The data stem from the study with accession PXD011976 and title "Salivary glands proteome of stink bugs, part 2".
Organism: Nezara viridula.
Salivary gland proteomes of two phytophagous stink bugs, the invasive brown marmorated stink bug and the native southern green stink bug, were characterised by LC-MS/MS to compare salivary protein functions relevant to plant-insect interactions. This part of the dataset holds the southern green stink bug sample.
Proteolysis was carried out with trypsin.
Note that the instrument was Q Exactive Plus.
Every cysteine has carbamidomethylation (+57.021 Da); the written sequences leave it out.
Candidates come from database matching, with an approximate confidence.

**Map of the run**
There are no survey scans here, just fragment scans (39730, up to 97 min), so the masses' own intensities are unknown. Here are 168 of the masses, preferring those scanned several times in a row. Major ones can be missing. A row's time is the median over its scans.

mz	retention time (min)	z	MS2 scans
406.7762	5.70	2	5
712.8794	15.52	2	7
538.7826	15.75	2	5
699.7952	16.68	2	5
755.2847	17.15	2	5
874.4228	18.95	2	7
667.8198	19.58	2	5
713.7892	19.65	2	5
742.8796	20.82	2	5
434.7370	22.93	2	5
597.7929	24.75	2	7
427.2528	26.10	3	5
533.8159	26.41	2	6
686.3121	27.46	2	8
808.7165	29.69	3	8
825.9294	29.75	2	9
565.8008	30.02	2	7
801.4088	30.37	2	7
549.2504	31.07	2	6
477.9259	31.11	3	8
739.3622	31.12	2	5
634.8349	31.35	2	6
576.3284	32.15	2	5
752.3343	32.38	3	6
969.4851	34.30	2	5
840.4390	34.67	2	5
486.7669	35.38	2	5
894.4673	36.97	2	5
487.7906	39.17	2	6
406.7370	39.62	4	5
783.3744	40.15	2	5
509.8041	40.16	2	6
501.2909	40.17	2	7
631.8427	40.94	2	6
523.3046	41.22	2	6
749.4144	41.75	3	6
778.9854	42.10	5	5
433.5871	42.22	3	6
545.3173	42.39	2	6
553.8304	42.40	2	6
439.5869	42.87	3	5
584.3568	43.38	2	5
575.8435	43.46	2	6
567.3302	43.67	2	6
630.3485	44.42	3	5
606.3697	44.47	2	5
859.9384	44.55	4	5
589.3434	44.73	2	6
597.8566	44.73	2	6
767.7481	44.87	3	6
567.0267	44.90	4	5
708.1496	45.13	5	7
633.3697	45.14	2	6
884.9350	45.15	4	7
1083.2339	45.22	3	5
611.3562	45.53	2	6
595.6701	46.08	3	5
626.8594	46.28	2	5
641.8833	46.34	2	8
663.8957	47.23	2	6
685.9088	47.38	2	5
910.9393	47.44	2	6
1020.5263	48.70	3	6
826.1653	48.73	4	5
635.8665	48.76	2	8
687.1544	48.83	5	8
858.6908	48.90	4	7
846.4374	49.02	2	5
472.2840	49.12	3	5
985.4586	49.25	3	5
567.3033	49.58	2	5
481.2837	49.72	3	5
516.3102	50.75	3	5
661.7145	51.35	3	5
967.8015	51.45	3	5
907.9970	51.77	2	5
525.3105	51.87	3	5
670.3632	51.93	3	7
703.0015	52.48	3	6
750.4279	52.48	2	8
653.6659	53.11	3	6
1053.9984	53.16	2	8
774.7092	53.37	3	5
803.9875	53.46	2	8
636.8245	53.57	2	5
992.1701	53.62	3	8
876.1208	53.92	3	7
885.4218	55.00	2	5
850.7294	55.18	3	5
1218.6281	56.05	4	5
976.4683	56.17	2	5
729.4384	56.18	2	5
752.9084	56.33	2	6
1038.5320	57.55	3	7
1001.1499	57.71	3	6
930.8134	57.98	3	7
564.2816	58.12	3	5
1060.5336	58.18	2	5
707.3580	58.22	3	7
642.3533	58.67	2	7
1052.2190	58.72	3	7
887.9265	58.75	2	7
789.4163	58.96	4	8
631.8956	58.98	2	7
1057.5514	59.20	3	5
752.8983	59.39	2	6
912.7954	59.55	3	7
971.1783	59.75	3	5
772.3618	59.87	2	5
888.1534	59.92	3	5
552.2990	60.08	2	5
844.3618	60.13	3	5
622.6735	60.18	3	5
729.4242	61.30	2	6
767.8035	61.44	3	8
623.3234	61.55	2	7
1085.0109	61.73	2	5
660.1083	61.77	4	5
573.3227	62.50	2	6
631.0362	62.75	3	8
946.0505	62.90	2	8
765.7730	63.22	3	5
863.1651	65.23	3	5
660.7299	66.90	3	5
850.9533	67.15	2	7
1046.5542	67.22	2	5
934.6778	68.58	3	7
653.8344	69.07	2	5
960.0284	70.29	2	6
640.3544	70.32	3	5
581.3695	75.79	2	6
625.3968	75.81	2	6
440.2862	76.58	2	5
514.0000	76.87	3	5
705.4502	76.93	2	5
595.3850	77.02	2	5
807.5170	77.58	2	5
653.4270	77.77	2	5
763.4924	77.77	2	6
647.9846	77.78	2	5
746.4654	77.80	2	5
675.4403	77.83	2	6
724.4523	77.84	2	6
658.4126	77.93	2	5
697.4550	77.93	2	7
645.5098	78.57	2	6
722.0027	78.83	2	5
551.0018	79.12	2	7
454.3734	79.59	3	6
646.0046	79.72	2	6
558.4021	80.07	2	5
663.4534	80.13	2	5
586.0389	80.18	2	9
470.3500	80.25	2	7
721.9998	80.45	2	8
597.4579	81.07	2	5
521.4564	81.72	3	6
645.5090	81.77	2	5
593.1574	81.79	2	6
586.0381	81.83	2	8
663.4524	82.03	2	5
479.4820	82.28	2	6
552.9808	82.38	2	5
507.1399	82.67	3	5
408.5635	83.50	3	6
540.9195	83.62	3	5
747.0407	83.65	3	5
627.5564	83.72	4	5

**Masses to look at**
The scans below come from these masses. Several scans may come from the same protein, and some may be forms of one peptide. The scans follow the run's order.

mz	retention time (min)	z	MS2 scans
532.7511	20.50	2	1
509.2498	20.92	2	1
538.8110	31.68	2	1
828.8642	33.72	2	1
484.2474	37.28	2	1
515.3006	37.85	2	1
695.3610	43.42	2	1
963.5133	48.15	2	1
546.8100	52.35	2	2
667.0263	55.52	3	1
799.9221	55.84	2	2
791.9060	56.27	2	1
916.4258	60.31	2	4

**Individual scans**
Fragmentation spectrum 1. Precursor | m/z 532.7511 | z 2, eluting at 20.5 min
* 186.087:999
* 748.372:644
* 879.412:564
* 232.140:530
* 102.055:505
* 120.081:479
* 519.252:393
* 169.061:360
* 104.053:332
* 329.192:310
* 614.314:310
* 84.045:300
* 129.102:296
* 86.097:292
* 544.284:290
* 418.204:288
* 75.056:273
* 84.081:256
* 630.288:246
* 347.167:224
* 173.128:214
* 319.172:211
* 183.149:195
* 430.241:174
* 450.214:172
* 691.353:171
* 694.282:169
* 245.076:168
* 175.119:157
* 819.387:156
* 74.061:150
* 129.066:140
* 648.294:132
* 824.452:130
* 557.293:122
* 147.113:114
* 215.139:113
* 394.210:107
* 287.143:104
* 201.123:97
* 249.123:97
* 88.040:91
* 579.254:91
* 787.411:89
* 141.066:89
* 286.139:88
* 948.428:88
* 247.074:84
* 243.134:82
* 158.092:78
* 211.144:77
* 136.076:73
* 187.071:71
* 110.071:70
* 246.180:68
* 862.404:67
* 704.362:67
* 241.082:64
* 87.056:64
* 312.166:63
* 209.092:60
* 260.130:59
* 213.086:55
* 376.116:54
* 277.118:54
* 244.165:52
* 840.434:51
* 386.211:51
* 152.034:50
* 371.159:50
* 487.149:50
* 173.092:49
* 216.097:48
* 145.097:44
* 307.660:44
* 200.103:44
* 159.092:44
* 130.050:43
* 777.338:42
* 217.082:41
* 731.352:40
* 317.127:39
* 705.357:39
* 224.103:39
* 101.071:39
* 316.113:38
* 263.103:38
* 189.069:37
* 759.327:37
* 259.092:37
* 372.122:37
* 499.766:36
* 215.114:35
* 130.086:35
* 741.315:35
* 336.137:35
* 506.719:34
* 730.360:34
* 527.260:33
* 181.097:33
Putative peptide: GQMGFNTPGR [firm]
From: Vesicle-fusing ATPase (NEZAVI_LOCUS5913, A0A9P0MH30)
Interpreted peaks: {"175.12": "y1", "232.14": "y2", "329.19": "y3", "430.24": "y4", "544.28": "y5", "691.35": "y6", "748.37": "y7", "879.41": "y8", "186.09": "b2", "317.13": "b3", "215.11": "y2-NH3", "312.17": "y3-NH3", "527.26": "y5-NH3", "730.36": "y7-H2O", "731.35": "y7-NH3", "169.06": "b2-NH3", "158.09": "a2", "336.14": "MGF internal", "74.06": "Imm-T", "84.05": "Imm-Q-NH3", "87.06": "Imm-N", "101.07": "Imm-Q", "104.05": "Imm-M", "120.08": "Imm-F"}

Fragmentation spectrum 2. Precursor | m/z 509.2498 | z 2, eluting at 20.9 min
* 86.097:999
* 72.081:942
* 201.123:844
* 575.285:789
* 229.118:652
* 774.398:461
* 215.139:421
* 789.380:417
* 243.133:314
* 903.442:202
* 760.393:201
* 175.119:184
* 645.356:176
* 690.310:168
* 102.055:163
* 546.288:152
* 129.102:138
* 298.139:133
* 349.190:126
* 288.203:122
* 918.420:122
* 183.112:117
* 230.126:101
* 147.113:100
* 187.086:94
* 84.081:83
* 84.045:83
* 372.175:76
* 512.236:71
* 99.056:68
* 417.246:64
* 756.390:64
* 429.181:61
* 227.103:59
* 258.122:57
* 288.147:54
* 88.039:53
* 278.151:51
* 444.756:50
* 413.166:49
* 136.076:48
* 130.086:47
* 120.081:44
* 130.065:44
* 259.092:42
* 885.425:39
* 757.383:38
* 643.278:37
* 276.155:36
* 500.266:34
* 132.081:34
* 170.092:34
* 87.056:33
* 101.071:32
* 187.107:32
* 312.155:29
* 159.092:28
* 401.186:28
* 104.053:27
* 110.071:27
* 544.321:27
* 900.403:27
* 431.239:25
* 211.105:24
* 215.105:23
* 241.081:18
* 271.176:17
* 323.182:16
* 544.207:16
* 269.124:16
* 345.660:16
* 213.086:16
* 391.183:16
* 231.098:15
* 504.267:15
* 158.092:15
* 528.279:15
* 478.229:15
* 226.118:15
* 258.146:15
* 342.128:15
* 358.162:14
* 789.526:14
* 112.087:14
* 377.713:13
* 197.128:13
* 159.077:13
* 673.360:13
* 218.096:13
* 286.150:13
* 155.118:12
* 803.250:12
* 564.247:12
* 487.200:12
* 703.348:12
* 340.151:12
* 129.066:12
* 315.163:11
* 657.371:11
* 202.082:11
Putative peptide: VEVDPEAMK [firm]
From: Vesicle-fusing ATPase (NEZAVI_LOCUS5913, A0A9P0MH30)
Interpreted peaks: {"147.11": "y1", "278.15": "y2", "349.19": "y3", "478.23": "y4", "575.29": "y5", "288.15": "y5^2", "690.31": "y6", "345.66": "y6^2", "789.38": "y7", "918.42": "y8", "229.12": "b2", "129.10": "y1-H2O", "130.09": "y1-NH3", "900.40": "y8-H2O", "211.11": "b2-H2O", "201.12": "a2", "213.09": "DP internal", "227.10": "PE internal", "298.14": "PEA internal", "312.16": "VDP internal", "342.13": "DPE internal", "413.17": "DPEA internal", "429.18": "PEAM internal", "72.08": "Imm-V", "84.05": "Imm-E-H2O", "84.08": "Imm-K-NH3", "88.04": "Imm-D", "102.06": "Imm-E", "104.05": "Imm-M"}
Further peaks fit a co-eluting peptide: IEEVEEIR, 2+, precursor 508.77. Ions: y1 175.12, b2 243.13, y2 288.20, b3 372.18, y3 417.25, y4 546.29, y5 645.36, y6 774.40, y7 903.44

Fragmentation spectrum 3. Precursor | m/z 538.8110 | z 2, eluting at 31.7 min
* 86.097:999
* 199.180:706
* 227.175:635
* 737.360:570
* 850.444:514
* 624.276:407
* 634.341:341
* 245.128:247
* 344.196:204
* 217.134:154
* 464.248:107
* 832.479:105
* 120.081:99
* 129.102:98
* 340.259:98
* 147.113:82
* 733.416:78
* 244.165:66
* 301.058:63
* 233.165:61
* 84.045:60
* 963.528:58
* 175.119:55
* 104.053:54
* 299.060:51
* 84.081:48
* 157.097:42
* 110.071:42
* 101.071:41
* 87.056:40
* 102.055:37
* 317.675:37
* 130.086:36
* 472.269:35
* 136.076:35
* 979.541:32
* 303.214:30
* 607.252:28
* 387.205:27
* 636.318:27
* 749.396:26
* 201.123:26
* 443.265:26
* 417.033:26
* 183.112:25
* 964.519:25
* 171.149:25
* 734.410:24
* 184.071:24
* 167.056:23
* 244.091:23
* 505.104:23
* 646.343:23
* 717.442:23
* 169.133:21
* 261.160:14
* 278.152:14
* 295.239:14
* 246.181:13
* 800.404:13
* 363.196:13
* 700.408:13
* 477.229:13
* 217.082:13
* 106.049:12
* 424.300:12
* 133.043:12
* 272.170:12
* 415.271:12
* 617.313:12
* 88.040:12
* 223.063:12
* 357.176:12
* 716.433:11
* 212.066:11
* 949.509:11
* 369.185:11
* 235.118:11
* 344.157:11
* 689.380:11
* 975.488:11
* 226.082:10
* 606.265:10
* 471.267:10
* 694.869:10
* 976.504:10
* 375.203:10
Putative peptide: LLILCTTSR [firm]
From: Vesicle-fusing ATPase (NEZAVI_LOCUS5913, A0A9P0MH30)
Interpreted peaks: {"175.12": "y1", "363.20": "y3", "464.25": "y4", "624.28": "y5", "737.36": "y6", "369.19": "y6^2", "850.44": "y7", "963.53": "y8", "227.18": "b2", "340.26": "b3", "606.27": "y5-H2O", "607.25": "y5-NH3", "199.18": "a2", "387.21": "ILC internal", "86.10": "Imm-L/I", "133.04": "Imm-C(cam)"}

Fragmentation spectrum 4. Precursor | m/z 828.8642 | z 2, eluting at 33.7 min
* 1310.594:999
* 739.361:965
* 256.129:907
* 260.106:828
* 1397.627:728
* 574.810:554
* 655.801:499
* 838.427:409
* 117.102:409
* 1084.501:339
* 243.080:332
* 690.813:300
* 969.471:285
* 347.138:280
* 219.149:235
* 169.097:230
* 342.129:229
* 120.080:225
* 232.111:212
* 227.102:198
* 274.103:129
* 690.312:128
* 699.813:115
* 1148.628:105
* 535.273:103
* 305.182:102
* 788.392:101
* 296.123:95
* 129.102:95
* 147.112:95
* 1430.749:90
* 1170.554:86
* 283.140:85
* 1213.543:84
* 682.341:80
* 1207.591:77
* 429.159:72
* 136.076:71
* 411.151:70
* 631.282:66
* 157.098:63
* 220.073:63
Putative peptide: VCSPEDMVGFTESAK [firm]
From: Vesicle-fusing ATPase (NEZAVI_LOCUS5913, A0A9P0MH30)
Interpreted peaks: {"147.11": "y1", "305.18": "y3", "535.27": "y5", "682.34": "y6", "739.36": "y7", "838.43": "y8", "969.47": "y9", "1084.50": "y10", "1213.54": "y11", "1310.59": "y12", "655.80": "y12^2", "1397.63": "y13", "260.11": "b2", "347.14": "b3", "129.10": "y1-H2O", "690.31": "y13-H2O^2", "232.11": "a2", "157.10": "VG internal", "227.10": "PE internal", "342.13": "PED internal", "429.16": "SPED internal", "120.08": "Imm-F"}

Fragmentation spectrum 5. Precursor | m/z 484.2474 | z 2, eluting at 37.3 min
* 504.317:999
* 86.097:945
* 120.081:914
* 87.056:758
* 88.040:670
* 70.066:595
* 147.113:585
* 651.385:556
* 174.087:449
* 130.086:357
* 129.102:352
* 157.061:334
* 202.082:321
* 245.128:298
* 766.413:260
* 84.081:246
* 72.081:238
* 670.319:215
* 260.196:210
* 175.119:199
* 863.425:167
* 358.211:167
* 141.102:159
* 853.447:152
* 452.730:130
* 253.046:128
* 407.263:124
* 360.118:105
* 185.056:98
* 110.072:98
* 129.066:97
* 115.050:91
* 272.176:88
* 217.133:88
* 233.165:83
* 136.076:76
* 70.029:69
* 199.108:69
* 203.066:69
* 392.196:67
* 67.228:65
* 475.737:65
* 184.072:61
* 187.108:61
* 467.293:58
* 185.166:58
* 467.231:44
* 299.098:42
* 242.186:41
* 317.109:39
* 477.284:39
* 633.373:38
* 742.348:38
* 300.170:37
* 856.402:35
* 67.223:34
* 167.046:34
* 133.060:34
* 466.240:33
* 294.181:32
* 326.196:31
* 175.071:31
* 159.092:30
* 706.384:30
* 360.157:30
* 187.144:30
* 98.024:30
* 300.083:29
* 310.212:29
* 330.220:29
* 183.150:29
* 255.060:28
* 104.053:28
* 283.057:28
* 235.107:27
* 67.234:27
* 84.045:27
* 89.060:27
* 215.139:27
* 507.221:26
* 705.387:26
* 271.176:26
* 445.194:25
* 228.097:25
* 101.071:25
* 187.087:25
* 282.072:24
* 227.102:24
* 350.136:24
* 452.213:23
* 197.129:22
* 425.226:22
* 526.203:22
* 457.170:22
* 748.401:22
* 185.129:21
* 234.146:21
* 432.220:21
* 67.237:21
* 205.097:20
Putative peptide: NSDFPFIK [firm]
From: Vesicle-fusing ATPase (NEZAVI_LOCUS5913, A0A9P0MH30)
Interpreted peaks: {"147.11": "y1", "260.20": "y2", "407.26": "y3", "504.32": "y4", "651.39": "y5", "326.20": "y5^2", "766.41": "y6", "853.45": "y7", "202.08": "b2", "317.11": "b3", "129.10": "y1-H2O", "130.09": "y1-NH3", "242.19": "y2-H2O", "748.40": "y6-H2O", "184.07": "b2-H2O", "185.06": "b2-NH3", "299.10": "b3-H2O", "300.08": "b3-NH3", "87.06": "a1", "174.09": "a2", "475.74": "p-NH3^2", "175.07": "SD-CO internal", "203.07": "SD internal", "217.13": "FP-CO internal", "245.13": "FP internal", "350.14": "SDF internal", "358.21": "PFI internal", "360.16": "DFP internal", "392.20": "FPF internal", "507.22": "DFPF internal", "70.07": "Imm-P", "84.08": "Imm-K-NH3", "86.10": "Imm-L/I", "88.04": "Imm-D", "120.08": "Imm-F"}

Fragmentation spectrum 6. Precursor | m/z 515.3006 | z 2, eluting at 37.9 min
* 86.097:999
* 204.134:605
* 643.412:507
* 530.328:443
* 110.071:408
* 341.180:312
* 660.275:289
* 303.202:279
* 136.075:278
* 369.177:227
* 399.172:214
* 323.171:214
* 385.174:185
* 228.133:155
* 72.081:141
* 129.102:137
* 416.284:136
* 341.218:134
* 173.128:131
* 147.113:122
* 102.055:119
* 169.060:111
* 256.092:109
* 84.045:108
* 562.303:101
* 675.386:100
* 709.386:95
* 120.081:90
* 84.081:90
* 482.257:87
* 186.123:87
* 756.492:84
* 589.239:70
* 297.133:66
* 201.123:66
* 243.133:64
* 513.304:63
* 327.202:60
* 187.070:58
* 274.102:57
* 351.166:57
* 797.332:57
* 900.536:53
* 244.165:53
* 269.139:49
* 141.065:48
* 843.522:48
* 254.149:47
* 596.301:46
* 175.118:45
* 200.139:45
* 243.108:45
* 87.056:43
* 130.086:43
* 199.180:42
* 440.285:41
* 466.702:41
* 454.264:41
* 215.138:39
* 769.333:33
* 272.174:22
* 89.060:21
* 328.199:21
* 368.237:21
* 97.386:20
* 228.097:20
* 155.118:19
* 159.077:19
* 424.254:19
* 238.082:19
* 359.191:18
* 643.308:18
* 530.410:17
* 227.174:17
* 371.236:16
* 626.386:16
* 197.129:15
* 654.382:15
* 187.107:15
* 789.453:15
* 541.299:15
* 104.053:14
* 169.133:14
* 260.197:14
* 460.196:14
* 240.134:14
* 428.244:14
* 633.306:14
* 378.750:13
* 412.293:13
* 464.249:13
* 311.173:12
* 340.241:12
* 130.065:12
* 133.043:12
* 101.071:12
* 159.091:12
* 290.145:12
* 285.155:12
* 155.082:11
Putative peptide: EGSLLNLVGK [firm]
From: Vesicle-fusing ATPase (NEZAVI_LOCUS5913, A0A9P0MH30)
Interpreted peaks: {"147.11": "y1", "204.13": "y2", "303.20": "y3", "416.28": "y4", "530.33": "y5", "643.41": "y6", "756.49": "y7", "378.75": "y7^2", "843.52": "y8", "900.54": "y9", "187.07": "b2", "274.10": "b3", "129.10": "y1-H2O", "130.09": "y1-NH3", "186.12": "y2-H2O", "187.11": "y2-NH3", "513.30": "y5-NH3", "626.39": "y6-NH3", "169.06": "b2-H2O", "256.09": "b3-H2O", "369.18": "b4-H2O", "482.26": "b5-H2O", "596.30": "b6-H2O", "709.39": "b7-H2O", "102.06": "a1", "159.08": "a2", "173.13": "SL-CO internal", "199.18": "LL-CO internal", "200.14": "LN-CO internal", "201.12": "SL internal", "227.17": "LL internal", "228.13": "LN internal", "327.20": "NLV internal", "341.22": "LLN internal", "440.29": "LNLV internal", "72.08": "Imm-V", "84.05": "Imm-E-H2O", "84.08": "Imm-K-NH3", "86.10": "Imm-L/I", "87.06": "Imm-N"}

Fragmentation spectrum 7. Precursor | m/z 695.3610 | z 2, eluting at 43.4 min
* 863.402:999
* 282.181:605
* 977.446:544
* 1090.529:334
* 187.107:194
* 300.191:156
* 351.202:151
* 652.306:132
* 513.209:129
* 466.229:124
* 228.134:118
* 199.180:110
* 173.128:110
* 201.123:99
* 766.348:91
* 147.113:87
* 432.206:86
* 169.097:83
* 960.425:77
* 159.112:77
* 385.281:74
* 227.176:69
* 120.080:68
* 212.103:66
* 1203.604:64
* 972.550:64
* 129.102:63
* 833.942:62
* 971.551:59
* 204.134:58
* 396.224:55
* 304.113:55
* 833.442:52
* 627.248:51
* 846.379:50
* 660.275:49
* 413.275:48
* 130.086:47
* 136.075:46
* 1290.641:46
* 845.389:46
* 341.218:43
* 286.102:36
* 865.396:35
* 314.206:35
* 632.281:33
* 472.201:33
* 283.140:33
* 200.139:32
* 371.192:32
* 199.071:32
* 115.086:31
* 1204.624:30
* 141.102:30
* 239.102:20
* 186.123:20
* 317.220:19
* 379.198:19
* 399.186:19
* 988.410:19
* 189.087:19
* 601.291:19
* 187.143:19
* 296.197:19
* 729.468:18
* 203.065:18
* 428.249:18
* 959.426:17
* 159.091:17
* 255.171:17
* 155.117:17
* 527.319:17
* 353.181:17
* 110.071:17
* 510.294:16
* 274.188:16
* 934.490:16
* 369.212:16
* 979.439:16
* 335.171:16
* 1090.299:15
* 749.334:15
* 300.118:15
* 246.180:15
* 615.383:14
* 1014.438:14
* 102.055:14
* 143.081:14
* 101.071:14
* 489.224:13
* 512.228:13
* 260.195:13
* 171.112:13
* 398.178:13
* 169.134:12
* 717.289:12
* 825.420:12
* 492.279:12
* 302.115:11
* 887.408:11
Putative peptide: VSIINPNWDFGK [firm]
From: Vesicle-fusing ATPase (NEZAVI_LOCUS5913, A0A9P0MH30)
Interpreted peaks: {"147.11": "y1", "204.13": "y2", "351.20": "y3", "466.23": "y4", "652.31": "y5", "766.35": "y6", "863.40": "y7", "432.21": "y7^2", "977.45": "y8", "489.22": "y8^2", "1090.53": "y9", "1203.60": "y10", "1290.64": "y11", "187.11": "b2", "300.19": "b3", "413.28": "b4", "527.32": "b5", "129.10": "y1-H2O", "130.09": "y1-NH3", "186.12": "y2-H2O", "845.39": "y7-H2O", "846.38": "y7-NH3", "959.43": "y8-H2O", "960.43": "y8-NH3", "169.10": "b2-H2O", "282.18": "b3-H2O", "510.29": "b5-NH3", "159.11": "a2", "385.28": "a4", "173.13": "SI-CO internal", "199.18": "II-CO internal", "200.14": "IN-CO internal", "201.12": "SI internal", "212.10": "NP internal", "227.18": "II internal", "228.13": "IN internal", "296.20": "SII-H2O internal", "302.12": "WD internal", "314.21": "SII internal", "341.22": "IIN internal", "398.18": "PNW internal", "428.25": "SIIN internal", "512.23": "NPNW internal", "513.21": "PNWD internal", "660.28": "PNWDF internal", "120.08": "Imm-F", "159.09": "Imm-W"}

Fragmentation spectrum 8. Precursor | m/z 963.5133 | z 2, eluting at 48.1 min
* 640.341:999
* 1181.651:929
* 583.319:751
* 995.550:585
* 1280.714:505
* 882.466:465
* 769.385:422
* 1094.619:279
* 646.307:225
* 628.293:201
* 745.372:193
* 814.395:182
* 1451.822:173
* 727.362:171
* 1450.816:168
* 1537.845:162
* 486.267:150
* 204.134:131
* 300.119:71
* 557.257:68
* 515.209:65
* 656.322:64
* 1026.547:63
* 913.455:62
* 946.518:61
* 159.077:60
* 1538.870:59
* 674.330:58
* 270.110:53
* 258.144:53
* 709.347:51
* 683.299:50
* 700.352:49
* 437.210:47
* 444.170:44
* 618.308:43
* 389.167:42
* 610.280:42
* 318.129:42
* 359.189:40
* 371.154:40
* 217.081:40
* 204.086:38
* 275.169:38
Putative peptide: ASETSGLVSVLLEGPPNAGK [firm]
From: Vesicle-fusing ATPase (NEZAVI_LOCUS5913, A0A9P0MH30)
Interpreted peaks: {"204.13": "y2", "275.17": "y3", "486.27": "y5", "583.32": "y6", "640.34": "y7", "769.39": "y8", "882.47": "y9", "995.55": "y10", "1094.62": "y11", "1181.65": "y12", "1280.71": "y13", "1450.82": "y15", "1537.85": "y16", "159.08": "b2", "389.17": "b4", "646.31": "b7", "745.37": "b8", "258.14": "y3-NH3", "270.11": "b3-H2O", "371.15": "b4-H2O", "515.21": "b6-H2O", "628.29": "b7-H2O", "727.36": "b8-H2O", "814.40": "b9-H2O", "913.46": "b10-H2O", "1026.55": "b11-H2O", "618.31": "a7", "217.08": "SE internal", "300.12": "SET-H2O internal", "318.13": "SET internal", "359.19": "TSGL internal", "1451.82": "y15 13C"}

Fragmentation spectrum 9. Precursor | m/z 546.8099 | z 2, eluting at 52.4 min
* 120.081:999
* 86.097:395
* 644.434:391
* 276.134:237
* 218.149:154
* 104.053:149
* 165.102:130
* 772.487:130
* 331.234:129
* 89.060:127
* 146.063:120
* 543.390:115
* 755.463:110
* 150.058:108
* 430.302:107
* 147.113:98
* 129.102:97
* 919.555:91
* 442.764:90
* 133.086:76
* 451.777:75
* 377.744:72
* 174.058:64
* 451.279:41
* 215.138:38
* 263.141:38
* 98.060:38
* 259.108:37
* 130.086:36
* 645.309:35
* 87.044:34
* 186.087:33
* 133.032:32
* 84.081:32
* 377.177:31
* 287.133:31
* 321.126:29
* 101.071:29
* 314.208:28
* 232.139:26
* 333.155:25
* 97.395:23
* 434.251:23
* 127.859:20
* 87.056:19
Putative peptide: [+42.0106]-MFQTLVIAK [firm]
From: Vesicle-fusing ATPase (NEZAVI_LOCUS5913, A0A9P0MH30)
Interpreted peaks: {"147.11": "y1", "218.15": "y2", "331.23": "y3", "430.30": "y4", "543.39": "y5", "644.43": "y6", "772.49": "y7", "919.56": "y8", "174.06": "b1", "321.13": "b2", "129.10": "y1-H2O", "130.09": "y1-NH3", "314.21": "y3-NH3", "755.46": "y7-NH3", "377.74": "y7-H2O^2", "451.28": "y8-H2O^2", "645.31": "b5-H2O", "146.06": "a1", "215.14": "TL internal", "276.13": "FQ internal", "84.08": "Imm-K-NH3", "86.10": "Imm-L/I", "101.07": "Imm-Q", "104.05": "Imm-M", "120.08": "Imm-F"}

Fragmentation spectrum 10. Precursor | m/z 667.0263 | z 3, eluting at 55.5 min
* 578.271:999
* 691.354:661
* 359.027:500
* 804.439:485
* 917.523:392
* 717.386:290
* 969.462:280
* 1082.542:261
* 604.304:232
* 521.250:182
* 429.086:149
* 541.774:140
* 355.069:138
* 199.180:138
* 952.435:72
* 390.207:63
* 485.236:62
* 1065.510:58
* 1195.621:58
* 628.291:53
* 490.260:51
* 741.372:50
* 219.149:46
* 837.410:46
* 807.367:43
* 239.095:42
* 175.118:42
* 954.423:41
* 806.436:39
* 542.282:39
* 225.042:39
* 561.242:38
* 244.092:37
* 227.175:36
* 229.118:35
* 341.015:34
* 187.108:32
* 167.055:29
Putative peptide: IDGVDQLNNILIIGMTNR [firm]
From: Vesicle-fusing ATPase (NEZAVI_LOCUS5913, A0A9P0MH30)
Interpreted peaks: {"175.12": "y1", "390.21": "y3", "521.25": "y4", "578.27": "y5", "691.35": "y6", "804.44": "y7", "917.52": "y8", "229.12": "b2", "628.29": "b6", "741.37": "b7", "969.46": "b9", "1082.54": "b10", "1195.62": "b11", "561.24": "y5-NH3", "837.41": "b8-H2O", "952.44": "b9-NH3", "1065.51": "b10-NH3", "199.18": "IL-CO internal", "227.18": "IL internal", "244.09": "DQ internal"}

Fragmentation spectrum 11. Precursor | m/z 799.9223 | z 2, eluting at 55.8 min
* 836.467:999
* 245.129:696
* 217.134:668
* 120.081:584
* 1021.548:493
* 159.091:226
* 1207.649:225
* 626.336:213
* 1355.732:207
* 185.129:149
Putative peptide: FPFSVGQPLAFNFK [good]
From: Vesicle-fusing ATPase (NEZAVI_LOCUS5913, A0A9P0MH30)
Interpreted peaks: {"626.34": "y5", "836.47": "y7", "1021.55": "y9", "1207.65": "y11", "245.13": "b2", "217.13": "a2", "185.13": "LA internal", "120.08": "Imm-F"}

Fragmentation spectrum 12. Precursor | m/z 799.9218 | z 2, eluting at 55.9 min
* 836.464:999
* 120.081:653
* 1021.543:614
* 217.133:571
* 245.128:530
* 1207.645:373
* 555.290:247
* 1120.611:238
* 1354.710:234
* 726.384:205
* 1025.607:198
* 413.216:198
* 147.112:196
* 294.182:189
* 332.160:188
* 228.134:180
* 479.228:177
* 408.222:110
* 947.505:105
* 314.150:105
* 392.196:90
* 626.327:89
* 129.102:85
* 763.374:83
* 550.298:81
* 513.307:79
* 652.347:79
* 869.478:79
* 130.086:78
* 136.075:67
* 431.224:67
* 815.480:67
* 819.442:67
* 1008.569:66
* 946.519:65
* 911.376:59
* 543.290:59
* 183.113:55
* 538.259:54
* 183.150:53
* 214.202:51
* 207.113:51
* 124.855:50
Same precursor as scan 11 and at about the same time. Recurring here: that scan's b2, y5, y7, y9 and y11.
Putative peptide: FPFSVGQPLAFNFK [firm]
From: Vesicle-fusing ATPase (NEZAVI_LOCUS5913, A0A9P0MH30)
Interpreted peaks: {"147.11": "y1", "294.18": "y2", "408.22": "y3", "555.29": "y4", "626.33": "y5", "836.46": "y7", "1021.54": "y9", "1120.61": "y10", "1207.65": "y11", "1354.71": "y12", "726.38": "y13^2", "245.13": "b2", "392.20": "b3", "479.23": "b4", "763.37": "b7", "129.10": "y1-H2O", "130.09": "y1-NH3", "538.26": "y4-NH3", "819.44": "y7-NH3", "217.13": "a2", "314.15": "PFS-H2O internal", "332.16": "PFS internal", "431.22": "PFSV internal", "543.29": "PLAFN internal", "120.08": "Imm-F"}

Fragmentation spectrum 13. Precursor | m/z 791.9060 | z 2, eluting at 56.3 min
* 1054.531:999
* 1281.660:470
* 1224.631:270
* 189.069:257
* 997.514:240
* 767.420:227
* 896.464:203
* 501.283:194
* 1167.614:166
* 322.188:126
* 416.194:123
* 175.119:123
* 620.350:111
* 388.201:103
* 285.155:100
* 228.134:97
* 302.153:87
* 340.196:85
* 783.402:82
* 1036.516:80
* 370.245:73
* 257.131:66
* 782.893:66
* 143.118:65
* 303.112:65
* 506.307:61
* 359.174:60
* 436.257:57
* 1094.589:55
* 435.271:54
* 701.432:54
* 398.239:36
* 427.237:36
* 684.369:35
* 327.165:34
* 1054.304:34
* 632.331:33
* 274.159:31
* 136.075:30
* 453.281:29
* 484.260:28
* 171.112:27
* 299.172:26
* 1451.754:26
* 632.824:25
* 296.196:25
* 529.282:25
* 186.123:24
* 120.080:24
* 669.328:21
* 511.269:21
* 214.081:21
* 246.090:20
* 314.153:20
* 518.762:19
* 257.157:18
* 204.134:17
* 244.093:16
Putative peptide: MGIGGLGTEFNAIFR [firm]
From: Vesicle-fusing ATPase (NEZAVI_LOCUS5913, A0A9P0MH30)
Interpreted peaks: {"175.12": "y1", "322.19": "y2", "435.27": "y3", "506.31": "y4", "620.35": "y5", "767.42": "y6", "896.46": "y7", "997.51": "y8", "1054.53": "y9", "1167.61": "y10", "1224.63": "y11", "1281.66": "y12", "1451.75": "y14", "189.07": "b2", "302.15": "b3", "359.17": "b4", "416.19": "b5", "529.28": "b6", "1036.52": "y9-H2O", "518.76": "y9-H2O^2", "632.33": "y12-H2O^2", "632.82": "y12-NH3^2", "511.27": "b6-H2O", "669.33": "b8-H2O", "274.16": "a3", "388.20": "a5", "501.28": "a6", "782.89": "p-H2O^2", "783.40": "p-NH3^2", "143.12": "GI-CO internal", "171.11": "GI internal", "228.13": "GIG internal", "285.16": "GIGG internal", "299.17": "NAI internal", "120.08": "Imm-F"}

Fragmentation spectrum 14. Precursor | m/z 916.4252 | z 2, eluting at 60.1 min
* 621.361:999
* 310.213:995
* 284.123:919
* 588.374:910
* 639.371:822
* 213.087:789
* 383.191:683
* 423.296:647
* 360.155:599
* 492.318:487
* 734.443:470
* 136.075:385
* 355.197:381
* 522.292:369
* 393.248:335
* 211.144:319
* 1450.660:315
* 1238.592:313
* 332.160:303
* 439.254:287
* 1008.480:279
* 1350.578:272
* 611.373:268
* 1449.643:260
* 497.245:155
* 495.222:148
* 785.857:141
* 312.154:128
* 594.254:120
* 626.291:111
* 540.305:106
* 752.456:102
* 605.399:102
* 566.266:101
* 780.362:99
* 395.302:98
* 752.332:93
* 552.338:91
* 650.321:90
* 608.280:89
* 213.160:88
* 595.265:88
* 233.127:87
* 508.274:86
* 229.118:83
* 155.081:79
Putative peptide: not identified

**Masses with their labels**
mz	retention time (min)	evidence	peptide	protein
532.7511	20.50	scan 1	GQMGFNTPGR	Vesicle-fusing ATPase (A0A9P0MH30)
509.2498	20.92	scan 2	VEVDPEAMK	Vesicle-fusing ATPase (A0A9P0MH30)
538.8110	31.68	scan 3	LLILCTTSR	Vesicle-fusing ATPase (A0A9P0MH30)
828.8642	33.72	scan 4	VCSPEDMVGFTESAK	Vesicle-fusing ATPase (A0A9P0MH30)
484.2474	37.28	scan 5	NSDFPFIK	Vesicle-fusing ATPase (A0A9P0MH30)
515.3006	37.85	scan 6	EGSLLNLVGK	Vesicle-fusing ATPase (A0A9P0MH30)
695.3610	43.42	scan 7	VSIINPNWDFGK	Vesicle-fusing ATPase (A0A9P0MH30)
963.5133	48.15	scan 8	ASETSGLVSVLLEGPPNAGK	Vesicle-fusing ATPase (A0A9P0MH30)
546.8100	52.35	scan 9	[+42.0106]-MFQTLVIAK	Vesicle-fusing ATPase (A0A9P0MH30)
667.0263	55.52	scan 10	IDGVDQLNNILIIGMTNR	Vesicle-fusing ATPase (A0A9P0MH30)
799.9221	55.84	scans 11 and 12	FPFSVGQPLAFNFK	Vesicle-fusing ATPase (A0A9P0MH30)
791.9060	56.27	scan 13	MGIGGLGTEFNAIFR	Vesicle-fusing ATPase (A0A9P0MH30)
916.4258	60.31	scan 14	unlabelled	-

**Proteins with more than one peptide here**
- Scans 1, 2, 3, 4, 5, 6, 7, 8, 9, 10, 11, 12 and 13: 12 peptides of Vesicle-fusing ATPase (NEZAVI_LOCUS5913, A0A9P0MH30). These scans cover residues 1-9, 54-63, 127-140, 188-197, 205-231, 357-374, 462-470, 529-548, 558-580 and 639-647 of its 744 residues.